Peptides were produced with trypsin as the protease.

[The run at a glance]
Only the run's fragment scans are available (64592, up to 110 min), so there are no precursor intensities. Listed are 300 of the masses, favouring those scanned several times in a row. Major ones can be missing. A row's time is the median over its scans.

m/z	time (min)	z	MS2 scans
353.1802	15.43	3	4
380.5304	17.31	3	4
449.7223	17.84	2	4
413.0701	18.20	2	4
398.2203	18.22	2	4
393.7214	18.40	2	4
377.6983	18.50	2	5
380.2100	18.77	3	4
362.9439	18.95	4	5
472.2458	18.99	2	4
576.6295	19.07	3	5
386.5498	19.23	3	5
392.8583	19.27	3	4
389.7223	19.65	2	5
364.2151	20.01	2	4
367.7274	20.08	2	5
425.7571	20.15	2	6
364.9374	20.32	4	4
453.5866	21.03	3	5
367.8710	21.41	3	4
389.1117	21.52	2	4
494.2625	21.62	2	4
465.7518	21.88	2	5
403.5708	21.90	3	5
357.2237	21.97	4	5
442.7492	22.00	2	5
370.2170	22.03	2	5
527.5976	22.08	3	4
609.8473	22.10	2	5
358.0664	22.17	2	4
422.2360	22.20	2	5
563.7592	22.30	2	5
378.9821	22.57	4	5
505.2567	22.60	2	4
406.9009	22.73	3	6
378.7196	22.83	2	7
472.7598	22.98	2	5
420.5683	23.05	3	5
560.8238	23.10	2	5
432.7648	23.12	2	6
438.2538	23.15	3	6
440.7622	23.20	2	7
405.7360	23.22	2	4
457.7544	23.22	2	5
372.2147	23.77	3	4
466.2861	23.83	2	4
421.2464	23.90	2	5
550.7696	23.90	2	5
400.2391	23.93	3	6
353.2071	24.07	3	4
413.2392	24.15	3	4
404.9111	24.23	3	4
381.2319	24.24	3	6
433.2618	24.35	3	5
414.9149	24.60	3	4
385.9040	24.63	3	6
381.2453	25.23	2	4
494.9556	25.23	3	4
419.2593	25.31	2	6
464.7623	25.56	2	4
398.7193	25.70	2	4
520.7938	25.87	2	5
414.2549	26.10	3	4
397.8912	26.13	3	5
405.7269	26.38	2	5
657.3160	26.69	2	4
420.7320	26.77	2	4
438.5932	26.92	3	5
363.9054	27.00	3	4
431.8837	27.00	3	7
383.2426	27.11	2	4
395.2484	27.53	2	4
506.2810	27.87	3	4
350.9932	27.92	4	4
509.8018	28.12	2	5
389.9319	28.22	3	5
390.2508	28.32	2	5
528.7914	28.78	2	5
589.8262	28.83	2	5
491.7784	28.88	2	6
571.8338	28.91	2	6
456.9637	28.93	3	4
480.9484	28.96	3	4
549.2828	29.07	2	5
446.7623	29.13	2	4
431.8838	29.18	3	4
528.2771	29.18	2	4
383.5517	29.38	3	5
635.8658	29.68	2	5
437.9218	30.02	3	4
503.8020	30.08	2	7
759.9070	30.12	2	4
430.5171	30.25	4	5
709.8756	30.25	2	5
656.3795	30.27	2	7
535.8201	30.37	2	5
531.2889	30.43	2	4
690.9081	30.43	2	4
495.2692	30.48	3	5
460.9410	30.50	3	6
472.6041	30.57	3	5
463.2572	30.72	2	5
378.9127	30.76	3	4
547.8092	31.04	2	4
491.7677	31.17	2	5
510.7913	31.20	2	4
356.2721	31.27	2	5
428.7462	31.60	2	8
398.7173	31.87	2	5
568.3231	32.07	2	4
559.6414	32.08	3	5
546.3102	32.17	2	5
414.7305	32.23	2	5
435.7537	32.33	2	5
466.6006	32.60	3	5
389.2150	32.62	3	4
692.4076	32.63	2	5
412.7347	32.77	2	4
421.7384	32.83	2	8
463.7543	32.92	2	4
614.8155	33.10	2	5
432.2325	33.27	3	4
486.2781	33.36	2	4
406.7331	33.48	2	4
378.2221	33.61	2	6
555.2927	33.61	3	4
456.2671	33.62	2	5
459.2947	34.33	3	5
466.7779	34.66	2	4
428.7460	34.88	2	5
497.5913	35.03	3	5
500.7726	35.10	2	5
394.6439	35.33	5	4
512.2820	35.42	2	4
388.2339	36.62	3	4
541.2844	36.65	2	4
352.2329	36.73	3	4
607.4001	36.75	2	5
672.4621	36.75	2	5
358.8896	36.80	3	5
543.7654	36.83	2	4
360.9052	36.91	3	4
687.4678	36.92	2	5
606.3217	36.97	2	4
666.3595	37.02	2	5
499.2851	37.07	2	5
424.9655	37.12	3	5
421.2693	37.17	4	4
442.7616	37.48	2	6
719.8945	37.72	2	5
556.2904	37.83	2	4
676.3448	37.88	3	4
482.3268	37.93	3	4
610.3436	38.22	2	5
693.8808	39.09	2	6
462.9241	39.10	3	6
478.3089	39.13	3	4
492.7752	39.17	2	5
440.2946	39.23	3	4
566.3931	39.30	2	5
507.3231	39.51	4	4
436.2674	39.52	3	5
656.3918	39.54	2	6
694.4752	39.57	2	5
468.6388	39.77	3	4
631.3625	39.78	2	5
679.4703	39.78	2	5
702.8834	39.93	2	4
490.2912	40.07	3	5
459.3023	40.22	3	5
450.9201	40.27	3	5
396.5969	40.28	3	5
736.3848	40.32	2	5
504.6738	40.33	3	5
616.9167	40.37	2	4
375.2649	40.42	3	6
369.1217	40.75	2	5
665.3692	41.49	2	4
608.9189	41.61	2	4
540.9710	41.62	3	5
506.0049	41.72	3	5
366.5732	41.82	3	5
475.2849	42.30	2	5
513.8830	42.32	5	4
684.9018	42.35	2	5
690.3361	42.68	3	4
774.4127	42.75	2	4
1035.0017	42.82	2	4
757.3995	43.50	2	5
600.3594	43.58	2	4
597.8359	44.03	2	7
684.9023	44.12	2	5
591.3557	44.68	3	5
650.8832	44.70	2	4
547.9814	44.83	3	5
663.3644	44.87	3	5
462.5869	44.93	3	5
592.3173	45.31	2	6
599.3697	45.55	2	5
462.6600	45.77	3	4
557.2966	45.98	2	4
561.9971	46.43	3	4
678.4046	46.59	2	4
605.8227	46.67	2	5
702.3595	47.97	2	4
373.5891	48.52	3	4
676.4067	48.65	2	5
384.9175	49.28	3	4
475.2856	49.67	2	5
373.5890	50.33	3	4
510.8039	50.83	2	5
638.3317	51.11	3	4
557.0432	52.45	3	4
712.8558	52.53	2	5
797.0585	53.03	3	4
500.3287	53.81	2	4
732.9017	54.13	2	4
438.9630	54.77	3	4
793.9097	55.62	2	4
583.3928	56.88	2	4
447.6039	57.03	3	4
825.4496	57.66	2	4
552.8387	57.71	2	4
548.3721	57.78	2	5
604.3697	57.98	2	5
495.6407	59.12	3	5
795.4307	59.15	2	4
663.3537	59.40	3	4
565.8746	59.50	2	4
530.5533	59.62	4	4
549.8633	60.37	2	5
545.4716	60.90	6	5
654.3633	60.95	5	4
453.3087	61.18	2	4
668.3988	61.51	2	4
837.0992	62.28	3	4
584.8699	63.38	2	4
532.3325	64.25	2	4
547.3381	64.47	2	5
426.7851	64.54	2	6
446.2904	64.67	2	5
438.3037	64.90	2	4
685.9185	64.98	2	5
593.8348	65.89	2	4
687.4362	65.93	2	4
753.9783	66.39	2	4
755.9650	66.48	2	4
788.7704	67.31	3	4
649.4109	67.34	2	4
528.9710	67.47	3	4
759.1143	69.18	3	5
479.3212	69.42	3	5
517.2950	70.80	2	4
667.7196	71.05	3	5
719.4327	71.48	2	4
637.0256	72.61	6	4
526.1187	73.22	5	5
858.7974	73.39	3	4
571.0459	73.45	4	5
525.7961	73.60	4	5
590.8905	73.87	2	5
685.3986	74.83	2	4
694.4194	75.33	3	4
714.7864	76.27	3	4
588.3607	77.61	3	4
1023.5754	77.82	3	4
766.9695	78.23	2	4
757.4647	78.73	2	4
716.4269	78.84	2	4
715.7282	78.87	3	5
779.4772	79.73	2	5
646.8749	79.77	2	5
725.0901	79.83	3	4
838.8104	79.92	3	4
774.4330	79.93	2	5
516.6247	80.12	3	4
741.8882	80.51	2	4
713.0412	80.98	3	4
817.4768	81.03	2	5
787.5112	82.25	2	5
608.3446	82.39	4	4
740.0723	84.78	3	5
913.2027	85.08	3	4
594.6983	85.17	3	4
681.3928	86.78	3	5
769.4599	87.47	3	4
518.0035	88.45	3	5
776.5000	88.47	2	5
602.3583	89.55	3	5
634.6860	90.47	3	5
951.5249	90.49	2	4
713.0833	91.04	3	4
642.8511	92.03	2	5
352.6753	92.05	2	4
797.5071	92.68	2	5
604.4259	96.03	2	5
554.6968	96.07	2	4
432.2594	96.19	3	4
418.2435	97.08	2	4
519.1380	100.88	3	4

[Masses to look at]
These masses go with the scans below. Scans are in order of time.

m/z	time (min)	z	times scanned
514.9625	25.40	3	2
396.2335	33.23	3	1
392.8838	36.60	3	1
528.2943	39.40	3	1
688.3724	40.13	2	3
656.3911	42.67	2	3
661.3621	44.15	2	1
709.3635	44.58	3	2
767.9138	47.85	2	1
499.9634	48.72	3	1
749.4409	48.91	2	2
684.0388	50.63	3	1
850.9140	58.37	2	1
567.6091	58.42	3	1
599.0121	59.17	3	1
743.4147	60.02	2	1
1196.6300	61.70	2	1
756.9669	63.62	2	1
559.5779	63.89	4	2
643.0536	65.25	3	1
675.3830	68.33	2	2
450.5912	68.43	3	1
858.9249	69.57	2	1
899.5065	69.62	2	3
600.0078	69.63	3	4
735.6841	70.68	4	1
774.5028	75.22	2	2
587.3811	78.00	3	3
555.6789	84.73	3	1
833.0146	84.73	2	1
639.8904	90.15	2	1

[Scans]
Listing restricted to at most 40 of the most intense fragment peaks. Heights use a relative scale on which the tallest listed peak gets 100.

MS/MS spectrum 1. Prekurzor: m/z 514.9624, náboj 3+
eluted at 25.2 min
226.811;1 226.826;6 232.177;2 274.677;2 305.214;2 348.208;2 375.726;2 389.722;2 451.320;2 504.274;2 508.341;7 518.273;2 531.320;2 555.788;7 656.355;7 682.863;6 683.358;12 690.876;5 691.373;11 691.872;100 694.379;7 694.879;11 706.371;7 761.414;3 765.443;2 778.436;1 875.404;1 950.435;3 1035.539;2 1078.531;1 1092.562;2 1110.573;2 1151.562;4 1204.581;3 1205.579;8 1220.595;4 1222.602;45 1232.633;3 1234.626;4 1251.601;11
Candidates:
  (tmtpro)-SRTEQEGK(tmtpro), probability 0.90
Peak labels: y1 451.320; y2 508.341; y4 765.443; b2^2 274.677; b4 778.436; b4^2 389.722; b6 1035.539; b6^2 518.273; b7 1092.562; b2-NH3 531.320; b4-NH3 761.414; intact tag 305.214

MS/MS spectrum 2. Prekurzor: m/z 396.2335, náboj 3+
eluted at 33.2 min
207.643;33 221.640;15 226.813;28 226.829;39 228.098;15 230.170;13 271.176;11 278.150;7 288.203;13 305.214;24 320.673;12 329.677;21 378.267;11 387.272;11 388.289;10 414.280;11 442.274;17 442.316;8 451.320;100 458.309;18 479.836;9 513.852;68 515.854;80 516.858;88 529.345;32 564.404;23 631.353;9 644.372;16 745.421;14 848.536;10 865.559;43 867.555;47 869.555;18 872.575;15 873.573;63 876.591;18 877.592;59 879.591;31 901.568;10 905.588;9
Candidates:
  (tmtpro)-HTDAAVLR, probability 0.99
Peak labels: y2 288.203; y3 387.272; y4 458.309; y5 529.345; y6 644.372; y7 745.421; b1 442.274; b1^2 221.640; b3^2 329.677; y2-NH3 271.176; b3-H2O^2 320.673; a1 414.280; intact tag 305.214

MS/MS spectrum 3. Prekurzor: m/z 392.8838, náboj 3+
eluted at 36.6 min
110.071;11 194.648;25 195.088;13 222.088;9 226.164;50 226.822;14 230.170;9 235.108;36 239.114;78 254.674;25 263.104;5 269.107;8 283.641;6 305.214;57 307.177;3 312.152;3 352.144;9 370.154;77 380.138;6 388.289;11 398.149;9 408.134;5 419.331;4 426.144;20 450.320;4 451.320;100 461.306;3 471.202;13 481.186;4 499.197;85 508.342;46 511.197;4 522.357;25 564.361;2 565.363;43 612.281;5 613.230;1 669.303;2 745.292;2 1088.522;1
Candidates:
  THMELGGK(tmtpro), probability 0.99
Peak labels: y1 451.320; y1^2 226.164; y2 508.342; y2^2 254.674; y3 565.363; b2 239.114; b3 370.154; b4 499.197; b5 612.281; b6 669.303; b3-H2O 352.144; b4-H2O 481.186; a4 471.202; internal HM 269.107; internal HME-H2O 380.138; internal HME 398.149; imm(H) 110.071; intact tag 305.214

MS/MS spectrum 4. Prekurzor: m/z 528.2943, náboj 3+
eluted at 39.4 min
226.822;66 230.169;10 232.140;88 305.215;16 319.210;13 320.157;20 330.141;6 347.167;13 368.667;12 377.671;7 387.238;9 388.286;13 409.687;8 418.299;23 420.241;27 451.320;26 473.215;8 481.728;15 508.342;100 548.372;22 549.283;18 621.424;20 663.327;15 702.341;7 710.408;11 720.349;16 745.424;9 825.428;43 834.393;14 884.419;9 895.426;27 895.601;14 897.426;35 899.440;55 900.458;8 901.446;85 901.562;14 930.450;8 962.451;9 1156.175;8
Candidates:
  (tmtpro)-DENGNQIGK(tmtpro), probability 0.99
Peak labels: y1 451.320; y2 508.342; y3 621.424; b1 420.241; b2 549.283; b3 663.327; b4 720.349; b5 834.393; b6 962.451; b4-H2O 702.341; intact tag 305.215

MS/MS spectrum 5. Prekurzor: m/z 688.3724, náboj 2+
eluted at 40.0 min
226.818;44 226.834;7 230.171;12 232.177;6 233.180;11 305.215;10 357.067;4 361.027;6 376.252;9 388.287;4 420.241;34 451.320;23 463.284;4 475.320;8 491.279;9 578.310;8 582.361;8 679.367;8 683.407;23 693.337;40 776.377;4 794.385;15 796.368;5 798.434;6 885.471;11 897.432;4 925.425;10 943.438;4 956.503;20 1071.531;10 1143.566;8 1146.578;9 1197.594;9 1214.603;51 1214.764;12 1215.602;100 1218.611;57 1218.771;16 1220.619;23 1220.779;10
Candidates:
  (tmtpro)-DASDTMK(tmtpro), probability 0.99
Peak labels: y1 451.320; y2 582.361; y3 683.407; y4 798.434; y5 885.471; y6 956.503; b1 420.241; b2 491.279; b3 578.310; b4 693.337; b5 794.385; b6 925.425; b5-H2O 776.377; a2 463.284; a6 897.432; precursor-H2O^2 679.367; intact tag 305.215

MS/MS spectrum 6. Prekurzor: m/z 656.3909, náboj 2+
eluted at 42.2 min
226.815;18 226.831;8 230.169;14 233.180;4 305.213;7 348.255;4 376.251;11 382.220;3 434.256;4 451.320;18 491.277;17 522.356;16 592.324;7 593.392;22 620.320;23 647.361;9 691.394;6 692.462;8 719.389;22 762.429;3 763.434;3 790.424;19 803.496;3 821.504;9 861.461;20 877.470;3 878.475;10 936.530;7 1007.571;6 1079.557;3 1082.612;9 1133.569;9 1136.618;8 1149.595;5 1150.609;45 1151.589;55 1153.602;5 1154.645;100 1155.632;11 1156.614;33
Candidates:
  (tmtpro)-ADEVAAK(tmtpro), probability 0.99
Peak labels: y1 451.320; y2 522.356; y3 593.392; y4 692.462; y5 821.504; y6 936.530; b1 376.251; b2 491.277; b3 620.320; b4 719.389; b5 790.424; b6 861.461; y5-H2O 803.496; a1 348.255; a3 592.324; a4 691.394; a5 762.429; intact tag 305.213

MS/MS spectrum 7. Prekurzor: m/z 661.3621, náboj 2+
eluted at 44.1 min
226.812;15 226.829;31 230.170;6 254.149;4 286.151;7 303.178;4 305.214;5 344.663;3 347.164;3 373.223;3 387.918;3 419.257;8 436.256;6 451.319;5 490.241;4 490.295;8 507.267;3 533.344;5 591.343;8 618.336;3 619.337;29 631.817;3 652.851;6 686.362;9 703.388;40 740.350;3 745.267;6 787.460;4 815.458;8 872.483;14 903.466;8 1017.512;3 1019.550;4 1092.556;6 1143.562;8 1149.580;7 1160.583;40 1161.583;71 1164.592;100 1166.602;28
Candidates:
  (tmtpro)-NAEPVGFQR, probability 0.99
Peak labels: y2 303.178; y4 507.267; y6 703.388; y8 903.466; b1 419.257; b2 490.295; b3 619.337; b5 815.458; b6 872.483; b7 1019.550; y2-NH3 286.151; y4-NH3 490.241; y6-NH3 686.362; a3 591.343; a5 787.460; precursor-NH3^2 652.851; internal PVG 254.149; intact tag 305.214

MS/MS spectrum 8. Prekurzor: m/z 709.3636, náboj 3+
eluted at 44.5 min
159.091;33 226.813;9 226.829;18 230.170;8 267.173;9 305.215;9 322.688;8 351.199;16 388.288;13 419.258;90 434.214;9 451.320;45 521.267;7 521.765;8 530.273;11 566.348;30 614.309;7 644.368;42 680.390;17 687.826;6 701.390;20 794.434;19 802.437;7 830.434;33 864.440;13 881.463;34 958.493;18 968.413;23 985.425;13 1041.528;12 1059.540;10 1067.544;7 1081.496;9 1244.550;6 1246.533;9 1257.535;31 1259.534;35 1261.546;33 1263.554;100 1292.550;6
Candidates:
  (tmtpro)-NPQGEQTWSNNDK(tmtpro), probability 0.99
Peak labels: y1 451.320; y2 566.348; y3 680.390; y4 794.434; y5 881.463; y6 1067.544; b1 419.258; b3 644.368; b4 701.390; b5 830.434; b6 958.493; b7 1059.540; y5-NH3 864.440; b7-H2O 1041.528; a5 802.437; imm(W) 159.091; intact tag 305.215

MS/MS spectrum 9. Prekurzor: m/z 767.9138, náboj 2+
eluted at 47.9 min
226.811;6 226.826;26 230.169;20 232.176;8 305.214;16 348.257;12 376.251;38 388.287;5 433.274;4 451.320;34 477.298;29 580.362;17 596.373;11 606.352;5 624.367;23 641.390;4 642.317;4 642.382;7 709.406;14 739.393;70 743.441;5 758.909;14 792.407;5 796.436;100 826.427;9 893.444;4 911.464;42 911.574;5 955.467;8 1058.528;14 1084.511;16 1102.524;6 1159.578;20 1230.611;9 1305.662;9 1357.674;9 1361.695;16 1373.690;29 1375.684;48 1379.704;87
Candidates:
  (tmtpro)-ATFN(deam)SEEK(tmtpro), probability 0.99
Peak labels: y1 451.320; y2 580.362; y3 709.406; y4 796.436; y5 911.464; y6 1058.528; y7 1159.578; b1 376.251; b2 477.298; b3 624.367; b4 739.393; b5 826.427; b6 955.467; b7 1084.511; y5-H2O 893.444; b3-H2O 606.352; a1 348.257; a3 596.373; precursor-H2O^2 758.909; intact tag 305.214

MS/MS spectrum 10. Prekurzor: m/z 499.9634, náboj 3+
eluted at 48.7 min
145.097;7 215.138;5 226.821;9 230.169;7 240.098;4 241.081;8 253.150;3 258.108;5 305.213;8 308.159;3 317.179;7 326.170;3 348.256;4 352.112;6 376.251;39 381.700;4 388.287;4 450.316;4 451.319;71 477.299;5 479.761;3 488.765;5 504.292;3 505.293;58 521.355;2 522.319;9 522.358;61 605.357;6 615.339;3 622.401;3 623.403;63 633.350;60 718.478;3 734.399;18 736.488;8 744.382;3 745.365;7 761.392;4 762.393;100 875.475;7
Candidates:
  (tmtpro)-AEQELTAK(tmtpro), probability 0.99
Peak labels: y1 451.319; y2 522.358; y3 623.403; y4 736.488; b1 376.251; b2 505.293; b3 633.350; b4 762.393; b5 875.475; y4-H2O 718.478; b3-H2O 615.339; b4-H2O 744.382; b4-NH3 745.365; a1 348.256; a2 477.299; a3 605.357; a4 734.399; internal LT 215.138; internal EQ-H2O 240.098; internal EQ 258.108; intact tag 305.213

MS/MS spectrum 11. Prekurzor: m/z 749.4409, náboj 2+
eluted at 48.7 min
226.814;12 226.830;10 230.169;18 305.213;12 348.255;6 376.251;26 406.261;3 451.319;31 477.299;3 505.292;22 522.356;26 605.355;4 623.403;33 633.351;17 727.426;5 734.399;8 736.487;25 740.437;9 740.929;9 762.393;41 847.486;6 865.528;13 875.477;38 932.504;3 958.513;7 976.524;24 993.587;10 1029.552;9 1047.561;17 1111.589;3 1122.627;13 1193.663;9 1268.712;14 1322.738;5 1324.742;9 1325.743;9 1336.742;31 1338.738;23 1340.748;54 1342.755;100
Same neutral mass as scan 10, in a different charge state and at about the same time. Shared peaks include scan 10's b2, b3, b4, b5, y1, y2, y3 and y4.
Candidates:
  (tmtpro)-AEQELTAK(tmtpro), probability 0.99
Peak labels: y1 451.319; y2 522.356; y3 623.403; y4 736.487; y5 865.528; y6 993.587; y7 1122.627; b1 376.251; b2 505.292; b3 633.351; b4 762.393; b5 875.477; b6 976.524; b7 1047.561; b6-H2O 958.513; b7-H2O 1029.552; a1 348.255; a2 477.299; a3 605.355; a4 734.399; a5 847.486; precursor-H2O^2 740.437; precursor-NH3^2 740.929; intact tag 305.213

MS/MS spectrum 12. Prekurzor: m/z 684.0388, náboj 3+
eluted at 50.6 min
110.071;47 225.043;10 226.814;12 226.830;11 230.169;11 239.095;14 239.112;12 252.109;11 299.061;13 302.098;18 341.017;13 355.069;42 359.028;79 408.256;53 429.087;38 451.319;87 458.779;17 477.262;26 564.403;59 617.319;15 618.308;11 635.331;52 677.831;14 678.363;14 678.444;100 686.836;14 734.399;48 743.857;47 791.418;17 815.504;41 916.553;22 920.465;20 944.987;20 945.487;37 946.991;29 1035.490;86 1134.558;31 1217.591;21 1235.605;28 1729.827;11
Candidates:
  (tmtpro)-GDGTVGEDVTHNIK(tmtpro), probability 0.99
Peak labels: y1 451.319; y2 564.403; y3 678.444; y4 815.504; y4^2 408.256; y5 916.553; y5^2 458.779; b2 477.262; b4 635.331; b5 734.399; b6 791.418; b7 920.465; b8 1035.490; b9 1134.558; b10 1235.605; b11^2 686.836; b12^2 743.857; b4-H2O 617.319; b10-H2O 1217.591; b11-H2O^2 677.831; precursor-NH3^3 678.363; internal TH 239.112; internal HN 252.109; internal GED 302.098; imm(H) 110.071

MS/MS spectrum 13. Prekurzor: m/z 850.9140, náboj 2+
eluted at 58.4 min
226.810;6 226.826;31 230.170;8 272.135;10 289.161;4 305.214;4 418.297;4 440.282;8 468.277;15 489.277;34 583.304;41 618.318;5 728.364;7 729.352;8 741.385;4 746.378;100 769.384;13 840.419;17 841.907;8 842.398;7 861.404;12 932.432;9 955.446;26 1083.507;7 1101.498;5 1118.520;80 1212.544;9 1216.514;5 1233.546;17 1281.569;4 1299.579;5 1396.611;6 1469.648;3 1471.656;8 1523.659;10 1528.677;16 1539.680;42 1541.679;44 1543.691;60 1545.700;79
Candidates:
  (tmtpro)-YDWADQESLNR, probability 0.99
Peak labels: y2 289.161; y4 489.277; y5 618.318; y6 746.378; y7 861.404; y8 932.432; y9 1118.520; y10 1233.546; b1 468.277; b2 583.304; b3 769.384; b4 840.419; b5 955.446; b6 1083.507; b7 1212.544; b8 1299.579; y2-NH3 272.135; y6-H2O 728.364; y6-NH3 729.352; y9-NH3 1101.498; y10-NH3 1216.514; b8-H2O 1281.569; a1 440.282; a3 741.385; precursor-H2O^2 841.907; precursor-NH3^2 842.398; intact tag 305.214

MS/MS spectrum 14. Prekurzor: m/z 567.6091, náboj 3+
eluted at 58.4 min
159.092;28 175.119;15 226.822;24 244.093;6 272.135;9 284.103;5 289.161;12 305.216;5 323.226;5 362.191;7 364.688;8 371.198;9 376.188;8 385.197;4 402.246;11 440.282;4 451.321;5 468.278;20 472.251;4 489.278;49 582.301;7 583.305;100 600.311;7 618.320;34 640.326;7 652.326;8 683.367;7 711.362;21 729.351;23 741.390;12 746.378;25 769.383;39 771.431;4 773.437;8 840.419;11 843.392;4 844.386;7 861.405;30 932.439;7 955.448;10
The same neutral mass as scan 13, in a different charge state and at about the same time. The peaks in common include scan 13's b4, b5, y2, y4, y5, y6, y7 and y8.
Candidates:
  (tmtpro)-YDWADQESLNR, probability 0.99
Peak labels: y1 175.119; y2 289.161; y3 402.246; y4 489.278; y5 618.320; y6 746.378; y7 861.405; y8 932.439; b1 468.278; b2 583.305; b3 769.383; b4 840.419; b5 955.448; y2-NH3 272.135; y4-NH3 472.251; y5-H2O 600.311; y6-NH3 729.351; y6-H2O^2 364.688; y7-H2O 843.392; y7-NH3 844.386; a1 440.282; a3 741.390; internal DQ 244.093; imm(W) 159.092; intact tag 305.216

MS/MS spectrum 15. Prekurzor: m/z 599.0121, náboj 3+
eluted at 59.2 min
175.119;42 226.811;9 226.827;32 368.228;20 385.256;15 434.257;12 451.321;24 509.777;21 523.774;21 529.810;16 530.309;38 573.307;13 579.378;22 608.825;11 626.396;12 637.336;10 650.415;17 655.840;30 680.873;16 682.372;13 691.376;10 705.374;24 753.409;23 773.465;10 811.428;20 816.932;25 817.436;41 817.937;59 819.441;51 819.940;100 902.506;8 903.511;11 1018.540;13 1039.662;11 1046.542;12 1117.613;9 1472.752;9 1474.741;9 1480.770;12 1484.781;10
Candidates:
  (tmtpro)-RFSMGYVAGAK(tmtpro), probability 0.99
Peak labels: y1 451.321; y3 579.378; y4 650.415; b6 1046.542; b6^2 523.774; b7^2 573.307; b8^2 608.825; b9^2 637.336; a6 1018.540
Another precursor seems to contribute: (tmtpro)-EVSDREFAAVPIR (3+, m/z 598.33): y1 175.119; y3 385.256; y6 626.396; y7 773.465; y8 902.506

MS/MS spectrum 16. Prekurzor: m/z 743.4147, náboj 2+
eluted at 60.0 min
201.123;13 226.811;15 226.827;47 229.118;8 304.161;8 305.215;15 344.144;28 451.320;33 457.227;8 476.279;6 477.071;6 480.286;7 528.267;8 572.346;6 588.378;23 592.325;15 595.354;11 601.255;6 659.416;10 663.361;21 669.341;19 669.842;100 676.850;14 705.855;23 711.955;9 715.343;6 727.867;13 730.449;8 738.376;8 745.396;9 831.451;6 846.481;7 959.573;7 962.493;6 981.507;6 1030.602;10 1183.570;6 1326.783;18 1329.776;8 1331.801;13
Candidates:
  DIDLALDAAHK(tmtpro), probability 0.99
Peak labels: y1 451.320; y2 588.378; y3 659.416; y4 730.449; b2 229.118; b3 344.144; b4 457.227; b5 528.267; a2 201.123; intact tag 305.215

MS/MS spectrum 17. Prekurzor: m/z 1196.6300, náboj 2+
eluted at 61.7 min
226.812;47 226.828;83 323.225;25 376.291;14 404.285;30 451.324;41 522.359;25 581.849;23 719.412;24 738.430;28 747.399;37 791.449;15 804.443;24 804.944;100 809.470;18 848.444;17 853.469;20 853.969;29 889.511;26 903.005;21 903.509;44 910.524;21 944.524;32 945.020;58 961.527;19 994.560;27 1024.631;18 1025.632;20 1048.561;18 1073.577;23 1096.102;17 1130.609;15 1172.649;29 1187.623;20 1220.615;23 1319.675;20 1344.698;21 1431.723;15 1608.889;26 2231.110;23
Candidates:
  (tmtpro)-VNNDTLSGDVYTASEAK(tmtpro), probability 0.99
Peak labels: y1 451.324; y2 522.359; y4 738.430; y5 809.470; y6 910.524; y7 1073.577; y8 1172.649; y10 1344.698; y11 1431.723; b1 404.285; b4 747.399; b5 848.444; b6 961.527; b7 1048.561; b9 1220.615; b10 1319.675; y5-H2O 791.449; a1 376.291; precursor-H2O^2 1187.623

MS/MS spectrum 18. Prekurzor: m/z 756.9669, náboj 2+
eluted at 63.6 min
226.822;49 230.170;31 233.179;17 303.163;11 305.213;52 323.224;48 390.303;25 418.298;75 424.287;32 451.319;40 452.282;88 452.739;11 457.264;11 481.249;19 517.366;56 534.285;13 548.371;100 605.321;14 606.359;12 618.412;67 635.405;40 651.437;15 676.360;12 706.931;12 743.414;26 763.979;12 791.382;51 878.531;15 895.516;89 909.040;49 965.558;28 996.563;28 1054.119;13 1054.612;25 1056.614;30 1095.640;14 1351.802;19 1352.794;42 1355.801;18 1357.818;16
Candidates:
  (tmtpro)-LVTPYSPK(tmtpro), probability 0.99
Peak labels: y1 451.319; y2 548.371; y3 635.405; y5 895.516; y6 996.563; y7 1095.640; b1 418.298; b2 517.366; b3 618.412; b5 878.531; b6 965.558; a1 390.303; intact tag 305.213

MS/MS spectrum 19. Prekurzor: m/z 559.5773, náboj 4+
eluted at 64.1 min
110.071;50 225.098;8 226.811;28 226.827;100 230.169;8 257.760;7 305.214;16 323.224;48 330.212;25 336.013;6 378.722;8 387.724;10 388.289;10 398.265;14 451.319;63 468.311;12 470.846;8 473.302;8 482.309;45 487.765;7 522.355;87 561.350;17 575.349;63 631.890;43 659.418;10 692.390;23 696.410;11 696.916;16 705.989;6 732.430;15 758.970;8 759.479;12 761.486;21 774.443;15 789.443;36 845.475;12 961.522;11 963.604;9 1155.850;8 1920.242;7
Candidates: unassigned

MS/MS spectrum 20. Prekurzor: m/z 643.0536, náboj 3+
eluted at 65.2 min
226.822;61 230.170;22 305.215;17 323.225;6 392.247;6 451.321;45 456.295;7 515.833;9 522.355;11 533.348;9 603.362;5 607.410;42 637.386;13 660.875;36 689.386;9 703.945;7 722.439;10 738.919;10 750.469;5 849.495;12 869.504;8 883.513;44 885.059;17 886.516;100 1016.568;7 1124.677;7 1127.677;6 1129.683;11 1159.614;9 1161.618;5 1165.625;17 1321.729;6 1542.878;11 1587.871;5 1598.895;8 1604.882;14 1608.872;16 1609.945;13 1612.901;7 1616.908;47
Candidates:
  (tmtpro)-SK(tmtpro)SFFDGVK(tmtpro), probability 0.99
Peak labels: y1 451.321; y3 607.410; y4 722.439; y5 869.504; y6 1016.568; b1 392.247; b3^2 456.295; b5^2 603.362; b6^2 660.875; b7^2 689.386; b8^2 738.919; intact tag 305.215

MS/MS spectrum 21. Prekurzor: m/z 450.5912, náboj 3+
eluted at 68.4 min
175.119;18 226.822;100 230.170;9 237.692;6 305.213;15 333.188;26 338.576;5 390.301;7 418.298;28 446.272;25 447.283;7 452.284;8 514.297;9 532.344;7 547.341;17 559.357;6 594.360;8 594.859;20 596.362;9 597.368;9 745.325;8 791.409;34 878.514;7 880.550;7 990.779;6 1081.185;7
Candidates:
  (tmtpro)-IEEDLLGTR, probability 0.99
Peak labels: y1 175.119; y3 333.188; y4 446.272; y5 559.357; b1 418.298; b2 547.341; b4 791.409; a1 390.301; intact tag 305.213

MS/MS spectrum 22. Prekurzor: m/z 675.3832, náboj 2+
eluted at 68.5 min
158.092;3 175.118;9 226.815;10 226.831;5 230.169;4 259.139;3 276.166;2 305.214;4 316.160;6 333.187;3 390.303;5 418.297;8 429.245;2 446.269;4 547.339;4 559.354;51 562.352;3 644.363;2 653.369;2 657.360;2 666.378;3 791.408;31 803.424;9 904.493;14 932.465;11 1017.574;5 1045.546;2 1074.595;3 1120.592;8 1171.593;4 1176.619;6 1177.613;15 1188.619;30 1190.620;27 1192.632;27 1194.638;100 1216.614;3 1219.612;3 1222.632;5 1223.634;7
The same neutral mass as scan 21, in a different charge state and at about the same time. The peaks in common include scan 21's b1, b2, b4, y1, y3, y4 and y5.
Candidates:
  (tmtpro)-IEEDLLGTR, probability 0.99
Peak labels: y1 175.118; y2 276.166; y3 333.187; y4 446.269; y5 559.354; y7 803.424; y8 932.465; b1 418.297; b2 547.339; b4 791.408; b5 904.493; b6 1017.574; b7 1074.595; y1-NH3 158.092; y2-NH3 259.139; y3-NH3 316.160; y4-NH3 429.245; y6-NH3 657.360; a1 390.303; precursor-H2O^2 666.378; intact tag 305.214

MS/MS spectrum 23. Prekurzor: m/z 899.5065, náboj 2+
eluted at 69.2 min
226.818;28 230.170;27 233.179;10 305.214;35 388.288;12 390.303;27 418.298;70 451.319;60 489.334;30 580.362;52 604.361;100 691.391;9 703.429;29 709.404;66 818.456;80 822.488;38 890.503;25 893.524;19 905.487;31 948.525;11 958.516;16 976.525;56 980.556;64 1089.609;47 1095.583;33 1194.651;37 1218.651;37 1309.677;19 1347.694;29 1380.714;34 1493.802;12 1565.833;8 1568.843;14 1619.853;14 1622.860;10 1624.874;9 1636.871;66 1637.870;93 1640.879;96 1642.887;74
Candidates:
  (tmtpro)-LADVDSAIEEK(tmtpro), probability 0.99
Peak labels: y1 451.319; y2 580.362; y3 709.404; y4 822.488; y5 893.524; y6 980.556; y7 1095.583; y8 1194.651; y9 1309.677; y10 1380.714; b1 418.298; b2 489.334; b3 604.361; b4 703.429; b5 818.456; b6 905.487; b7 976.525; b8 1089.609; b9 1218.651; b10 1347.694; y3-H2O 691.391; b7-H2O 958.516; a1 390.303; a7 948.525; precursor-H2O^2 890.503; intact tag 305.214

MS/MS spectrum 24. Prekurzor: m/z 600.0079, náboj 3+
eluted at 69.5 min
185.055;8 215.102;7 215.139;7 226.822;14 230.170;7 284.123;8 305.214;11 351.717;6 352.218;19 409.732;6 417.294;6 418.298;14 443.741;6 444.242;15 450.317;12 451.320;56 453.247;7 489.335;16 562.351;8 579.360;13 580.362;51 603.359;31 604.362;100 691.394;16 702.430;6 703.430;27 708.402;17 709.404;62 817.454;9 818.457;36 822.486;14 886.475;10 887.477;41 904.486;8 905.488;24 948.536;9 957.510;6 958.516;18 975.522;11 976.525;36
The same neutral mass as scan 23, in a different charge state and at about the same time. Recurring here: scan 23's b4, b5, b6, b7, y1, y2, y3 and y4.
Candidates:
  (tmtpro)-LADVDSAIEEK(tmtpro), probability 0.99
Peak labels: y1 451.320; y2 580.362; y3 709.404; y4 822.486; b1 418.298; b2 489.335; b3 604.362; b4 703.430; b5 818.457; b6 905.488; b7 976.525; y2-H2O 562.351; y3-H2O 691.394; b6-H2O 887.477; b7-H2O 958.516; a7 948.536; internal DV 215.102; intact tag 305.214

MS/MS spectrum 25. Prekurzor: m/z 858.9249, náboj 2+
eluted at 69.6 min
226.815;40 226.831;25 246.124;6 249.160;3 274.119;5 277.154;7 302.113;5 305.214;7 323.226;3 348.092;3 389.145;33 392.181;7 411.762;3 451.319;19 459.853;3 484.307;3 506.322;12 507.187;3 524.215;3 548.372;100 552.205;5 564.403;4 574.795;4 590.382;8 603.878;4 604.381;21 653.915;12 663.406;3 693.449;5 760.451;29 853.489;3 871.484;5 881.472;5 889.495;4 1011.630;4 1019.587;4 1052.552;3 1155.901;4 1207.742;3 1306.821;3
Candidates:
  SWDYLYEPDPK(tmtpro), probability 0.99
Peak labels: y1 451.319; y2 548.372; y3 663.406; y4 760.451; y5 889.495; y6 1052.552; b2 274.119; b3 389.145; b4 552.205; y5-H2O 871.484; a2 246.124; a4 524.215; internal YL-CO 249.160; internal YL 277.154; internal WD 302.113; internal DYL 392.181; intact tag 305.214

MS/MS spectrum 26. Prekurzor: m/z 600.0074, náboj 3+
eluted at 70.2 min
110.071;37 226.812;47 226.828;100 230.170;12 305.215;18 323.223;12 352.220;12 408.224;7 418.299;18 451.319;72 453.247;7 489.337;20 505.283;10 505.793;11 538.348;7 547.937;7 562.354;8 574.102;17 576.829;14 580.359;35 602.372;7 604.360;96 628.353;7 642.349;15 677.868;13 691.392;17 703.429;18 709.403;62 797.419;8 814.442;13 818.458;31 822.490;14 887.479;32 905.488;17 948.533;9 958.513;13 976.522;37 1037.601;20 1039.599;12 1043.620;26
The same precursor as scan 24. Shared peaks include scan 24's b4, b5, b6, b7, y1, y2, y3 and y4.
Candidates:
  (tmtpro)-LADVDSAIEEK(tmtpro), probability 0.99
Peak labels: y1 451.319; y2 580.359; y3 709.403; y4 822.490; b1 418.299; b2 489.337; b3 604.360; b4 703.429; b5 818.458; b6 905.488; b7 976.522; y2-H2O 562.354; y3-H2O 691.392; b6-H2O 887.479; b7-H2O 958.513; a7 948.533; intact tag 305.215

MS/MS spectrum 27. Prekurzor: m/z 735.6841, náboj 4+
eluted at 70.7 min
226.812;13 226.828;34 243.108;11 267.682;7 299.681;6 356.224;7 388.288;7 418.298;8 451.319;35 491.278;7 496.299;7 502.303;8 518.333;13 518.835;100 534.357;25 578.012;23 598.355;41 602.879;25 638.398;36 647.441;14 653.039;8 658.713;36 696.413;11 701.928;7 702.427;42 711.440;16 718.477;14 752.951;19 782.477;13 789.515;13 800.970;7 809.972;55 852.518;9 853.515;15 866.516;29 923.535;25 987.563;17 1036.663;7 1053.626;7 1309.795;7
Candidates:
  (tmtpro)-ADLK(tmtpro)PAAQTNINQLAAIM(ox)K(tmtpro), probability 0.99
Peak labels: y1 451.319; y2 598.355; y2^2 299.681; y3 711.440; y3^2 356.224; y4 782.477; y5 853.515; b2 491.278; b4 1036.663; b4^2 518.835; b6^2 602.879; b7^2 638.398; b8^2 702.427; b9^2 752.951; b10^2 809.972; b11^2 866.516; b12^2 923.535; b13^2 987.563; y2-CH4SO 534.357; y2-CH4SO^2 267.682; y3-CH4SO 647.441; y4-CH4SO 718.477; y5-CH4SO 789.515; b10-H2O^2 800.970; internal NQ 243.108

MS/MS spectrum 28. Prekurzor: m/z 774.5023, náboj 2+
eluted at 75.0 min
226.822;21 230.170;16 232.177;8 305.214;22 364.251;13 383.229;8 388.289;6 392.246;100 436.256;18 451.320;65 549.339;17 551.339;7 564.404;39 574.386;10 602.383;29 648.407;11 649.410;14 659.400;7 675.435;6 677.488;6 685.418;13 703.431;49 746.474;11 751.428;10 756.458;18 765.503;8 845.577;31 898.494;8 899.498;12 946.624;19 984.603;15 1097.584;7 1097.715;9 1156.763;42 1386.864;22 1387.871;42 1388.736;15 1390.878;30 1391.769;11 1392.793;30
Candidates:
  (tmtpro)-SPLTAPILK(tmtpro), probability 0.99
Peak labels: y1 451.320; y2 564.404; y3 677.488; y5 845.577; y6 946.624; y8 1156.763; b1 392.246; b3 602.383; b4 703.431; b7 984.603; b4-H2O 685.418; b5-H2O 756.458; a1 364.251; a3 574.386; a4 675.435; precursor-H2O^2 765.503; internal PLTA 383.229; intact tag 305.214

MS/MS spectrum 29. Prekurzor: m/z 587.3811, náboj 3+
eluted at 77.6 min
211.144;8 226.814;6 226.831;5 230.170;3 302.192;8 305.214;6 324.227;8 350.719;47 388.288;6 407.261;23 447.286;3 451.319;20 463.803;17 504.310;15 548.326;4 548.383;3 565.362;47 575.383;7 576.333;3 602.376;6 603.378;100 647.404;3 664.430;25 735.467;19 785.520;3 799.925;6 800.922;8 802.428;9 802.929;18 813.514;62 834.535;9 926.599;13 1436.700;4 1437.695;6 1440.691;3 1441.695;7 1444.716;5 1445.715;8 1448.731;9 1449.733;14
Candidates:
  (tmtpro)-AAGVPIIVAVNK(tmtpro), probability 0.99
Peak labels: y1 451.319; y2 565.362; y3 664.430; y4 735.467; y5 834.535; b2 447.286; b3 504.310; b4 603.378; b6 813.514; b7 926.599; y3-NH3 647.404; a4 575.383; a6 785.520; internal PI 211.144; internal PII 324.227; intact tag 305.214

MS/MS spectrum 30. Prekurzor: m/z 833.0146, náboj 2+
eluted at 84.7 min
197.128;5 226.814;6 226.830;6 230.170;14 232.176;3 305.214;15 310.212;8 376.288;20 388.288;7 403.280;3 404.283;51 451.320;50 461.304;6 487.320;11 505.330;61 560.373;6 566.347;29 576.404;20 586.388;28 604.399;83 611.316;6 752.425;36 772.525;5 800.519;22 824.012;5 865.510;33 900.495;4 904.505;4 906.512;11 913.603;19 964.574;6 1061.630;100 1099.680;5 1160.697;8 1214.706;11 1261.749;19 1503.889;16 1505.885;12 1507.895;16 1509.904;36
Candidates:
  (tmtpro)-VTVPVLWDK(tmtpro), probability 0.99
Peak labels: y1 451.320; y2 566.347; y3 752.425; y4 865.510; y5 964.574; y6 1061.630; y7 1160.697; y8 1261.749; b1 404.283; b2 505.330; b3 604.399; b5 800.519; b6 913.603; b7 1099.680; b8 1214.706; b2-H2O 487.320; b3-H2O 586.388; a1 376.288; a3 576.404; a5 772.525; precursor-H2O^2 824.012; internal VP 197.128; internal PVL 310.212; internal PVLWD 611.316; intact tag 305.214

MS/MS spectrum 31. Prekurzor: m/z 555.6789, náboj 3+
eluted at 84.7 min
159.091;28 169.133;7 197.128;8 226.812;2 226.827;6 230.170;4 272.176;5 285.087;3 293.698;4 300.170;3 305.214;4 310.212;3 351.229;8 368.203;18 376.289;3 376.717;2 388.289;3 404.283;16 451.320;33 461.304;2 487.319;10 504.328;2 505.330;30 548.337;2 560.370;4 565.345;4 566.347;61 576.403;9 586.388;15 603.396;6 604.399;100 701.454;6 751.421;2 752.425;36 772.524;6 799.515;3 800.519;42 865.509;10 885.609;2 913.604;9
Same neutral mass as scan 30, in a different charge state and at about the same time. Recurring here: scan 30's b2, b3, b5, b6, y1, y2, y3 and y4.
Candidates:
  (tmtpro)-VTVPVLWDK(tmtpro), probability 0.99
Peak labels: y1 451.320; y2 566.347; y3 752.425; y3^2 376.717; y4 865.509; b1 404.283; b2 505.330; b3 604.399; b4 701.454; b5 800.519; b6 913.604; y2-H2O 548.337; y3-NH3^2 368.203; b2-H2O 487.319; b3-H2O 586.388; a1 376.289; a3 576.403; a5 772.524; a6 885.609; internal VP-CO 169.133; internal VP 197.128; internal LW-CO 272.176; internal LW 300.170; internal PVL 310.212; imm(W) 159.091; intact tag 305.214

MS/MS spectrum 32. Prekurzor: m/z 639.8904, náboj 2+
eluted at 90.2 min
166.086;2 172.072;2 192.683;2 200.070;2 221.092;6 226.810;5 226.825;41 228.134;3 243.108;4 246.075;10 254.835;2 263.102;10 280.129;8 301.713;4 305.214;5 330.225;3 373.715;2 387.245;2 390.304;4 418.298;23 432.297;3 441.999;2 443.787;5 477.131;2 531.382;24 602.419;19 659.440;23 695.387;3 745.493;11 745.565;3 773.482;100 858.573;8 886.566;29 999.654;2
Candidates:
  (tmtpro)-IIAGNIINF, probability 0.99
Peak labels: y1 166.086; y2 280.129; b1 418.298; b2 531.382; b3 602.419; b4 659.440; b5 773.482; b6 886.566; b7 999.654; y2-NH3 263.102; a1 390.304; a5 745.493; a6 858.573; internal GN 172.072; internal NI 228.134; internal AGN 243.108; intact tag 305.214

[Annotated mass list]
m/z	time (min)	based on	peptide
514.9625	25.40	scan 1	(tmtpro)-SRTEQEGK(tmtpro)
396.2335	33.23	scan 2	(tmtpro)-HTDAAVLR
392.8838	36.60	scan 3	THMELGGK(tmtpro)
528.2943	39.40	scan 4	(tmtpro)-DENGNQIGK(tmtpro)
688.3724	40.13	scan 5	(tmtpro)-DASDTMK(tmtpro)
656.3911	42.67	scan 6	(tmtpro)-ADEVAAK(tmtpro)
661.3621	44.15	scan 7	(tmtpro)-NAEPVGFQR
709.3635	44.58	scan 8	(tmtpro)-NPQGEQTWSNNDK(tmtpro)
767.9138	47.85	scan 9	(tmtpro)-ATFN(deam)SEEK(tmtpro)
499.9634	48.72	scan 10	(tmtpro)-AEQELTAK(tmtpro)
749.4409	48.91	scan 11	(tmtpro)-AEQELTAK(tmtpro)
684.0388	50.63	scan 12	(tmtpro)-GDGTVGEDVTHNIK(tmtpro)
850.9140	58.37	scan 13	(tmtpro)-YDWADQESLNR
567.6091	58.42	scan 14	(tmtpro)-YDWADQESLNR
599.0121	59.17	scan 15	(tmtpro)-RFSMGYVAGAK(tmtpro)
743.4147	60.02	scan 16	DIDLALDAAHK(tmtpro)
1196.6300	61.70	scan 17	(tmtpro)-VNNDTLSGDVYTASEAK(tmtpro)
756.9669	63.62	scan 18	(tmtpro)-LVTPYSPK(tmtpro)
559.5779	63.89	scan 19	unassigned
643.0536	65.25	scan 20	(tmtpro)-SK(tmtpro)SFFDGVK(tmtpro)
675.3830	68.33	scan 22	(tmtpro)-IEEDLLGTR
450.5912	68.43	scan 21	(tmtpro)-IEEDLLGTR
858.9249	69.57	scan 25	SWDYLYEPDPK(tmtpro)
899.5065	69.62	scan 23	(tmtpro)-LADVDSAIEEK(tmtpro)
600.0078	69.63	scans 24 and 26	(tmtpro)-LADVDSAIEEK(tmtpro)
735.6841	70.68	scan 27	(tmtpro)-ADLK(tmtpro)PAAQTNINQLAAIM(ox)K(tmtpro)
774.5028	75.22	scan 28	(tmtpro)-SPLTAPILK(tmtpro)
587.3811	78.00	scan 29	(tmtpro)-AAGVPIIVAVNK(tmtpro)
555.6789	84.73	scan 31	(tmtpro)-VTVPVLWDK(tmtpro)
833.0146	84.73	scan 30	(tmtpro)-VTVPVLWDK(tmtpro)
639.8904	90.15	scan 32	(tmtpro)-IIAGNIINF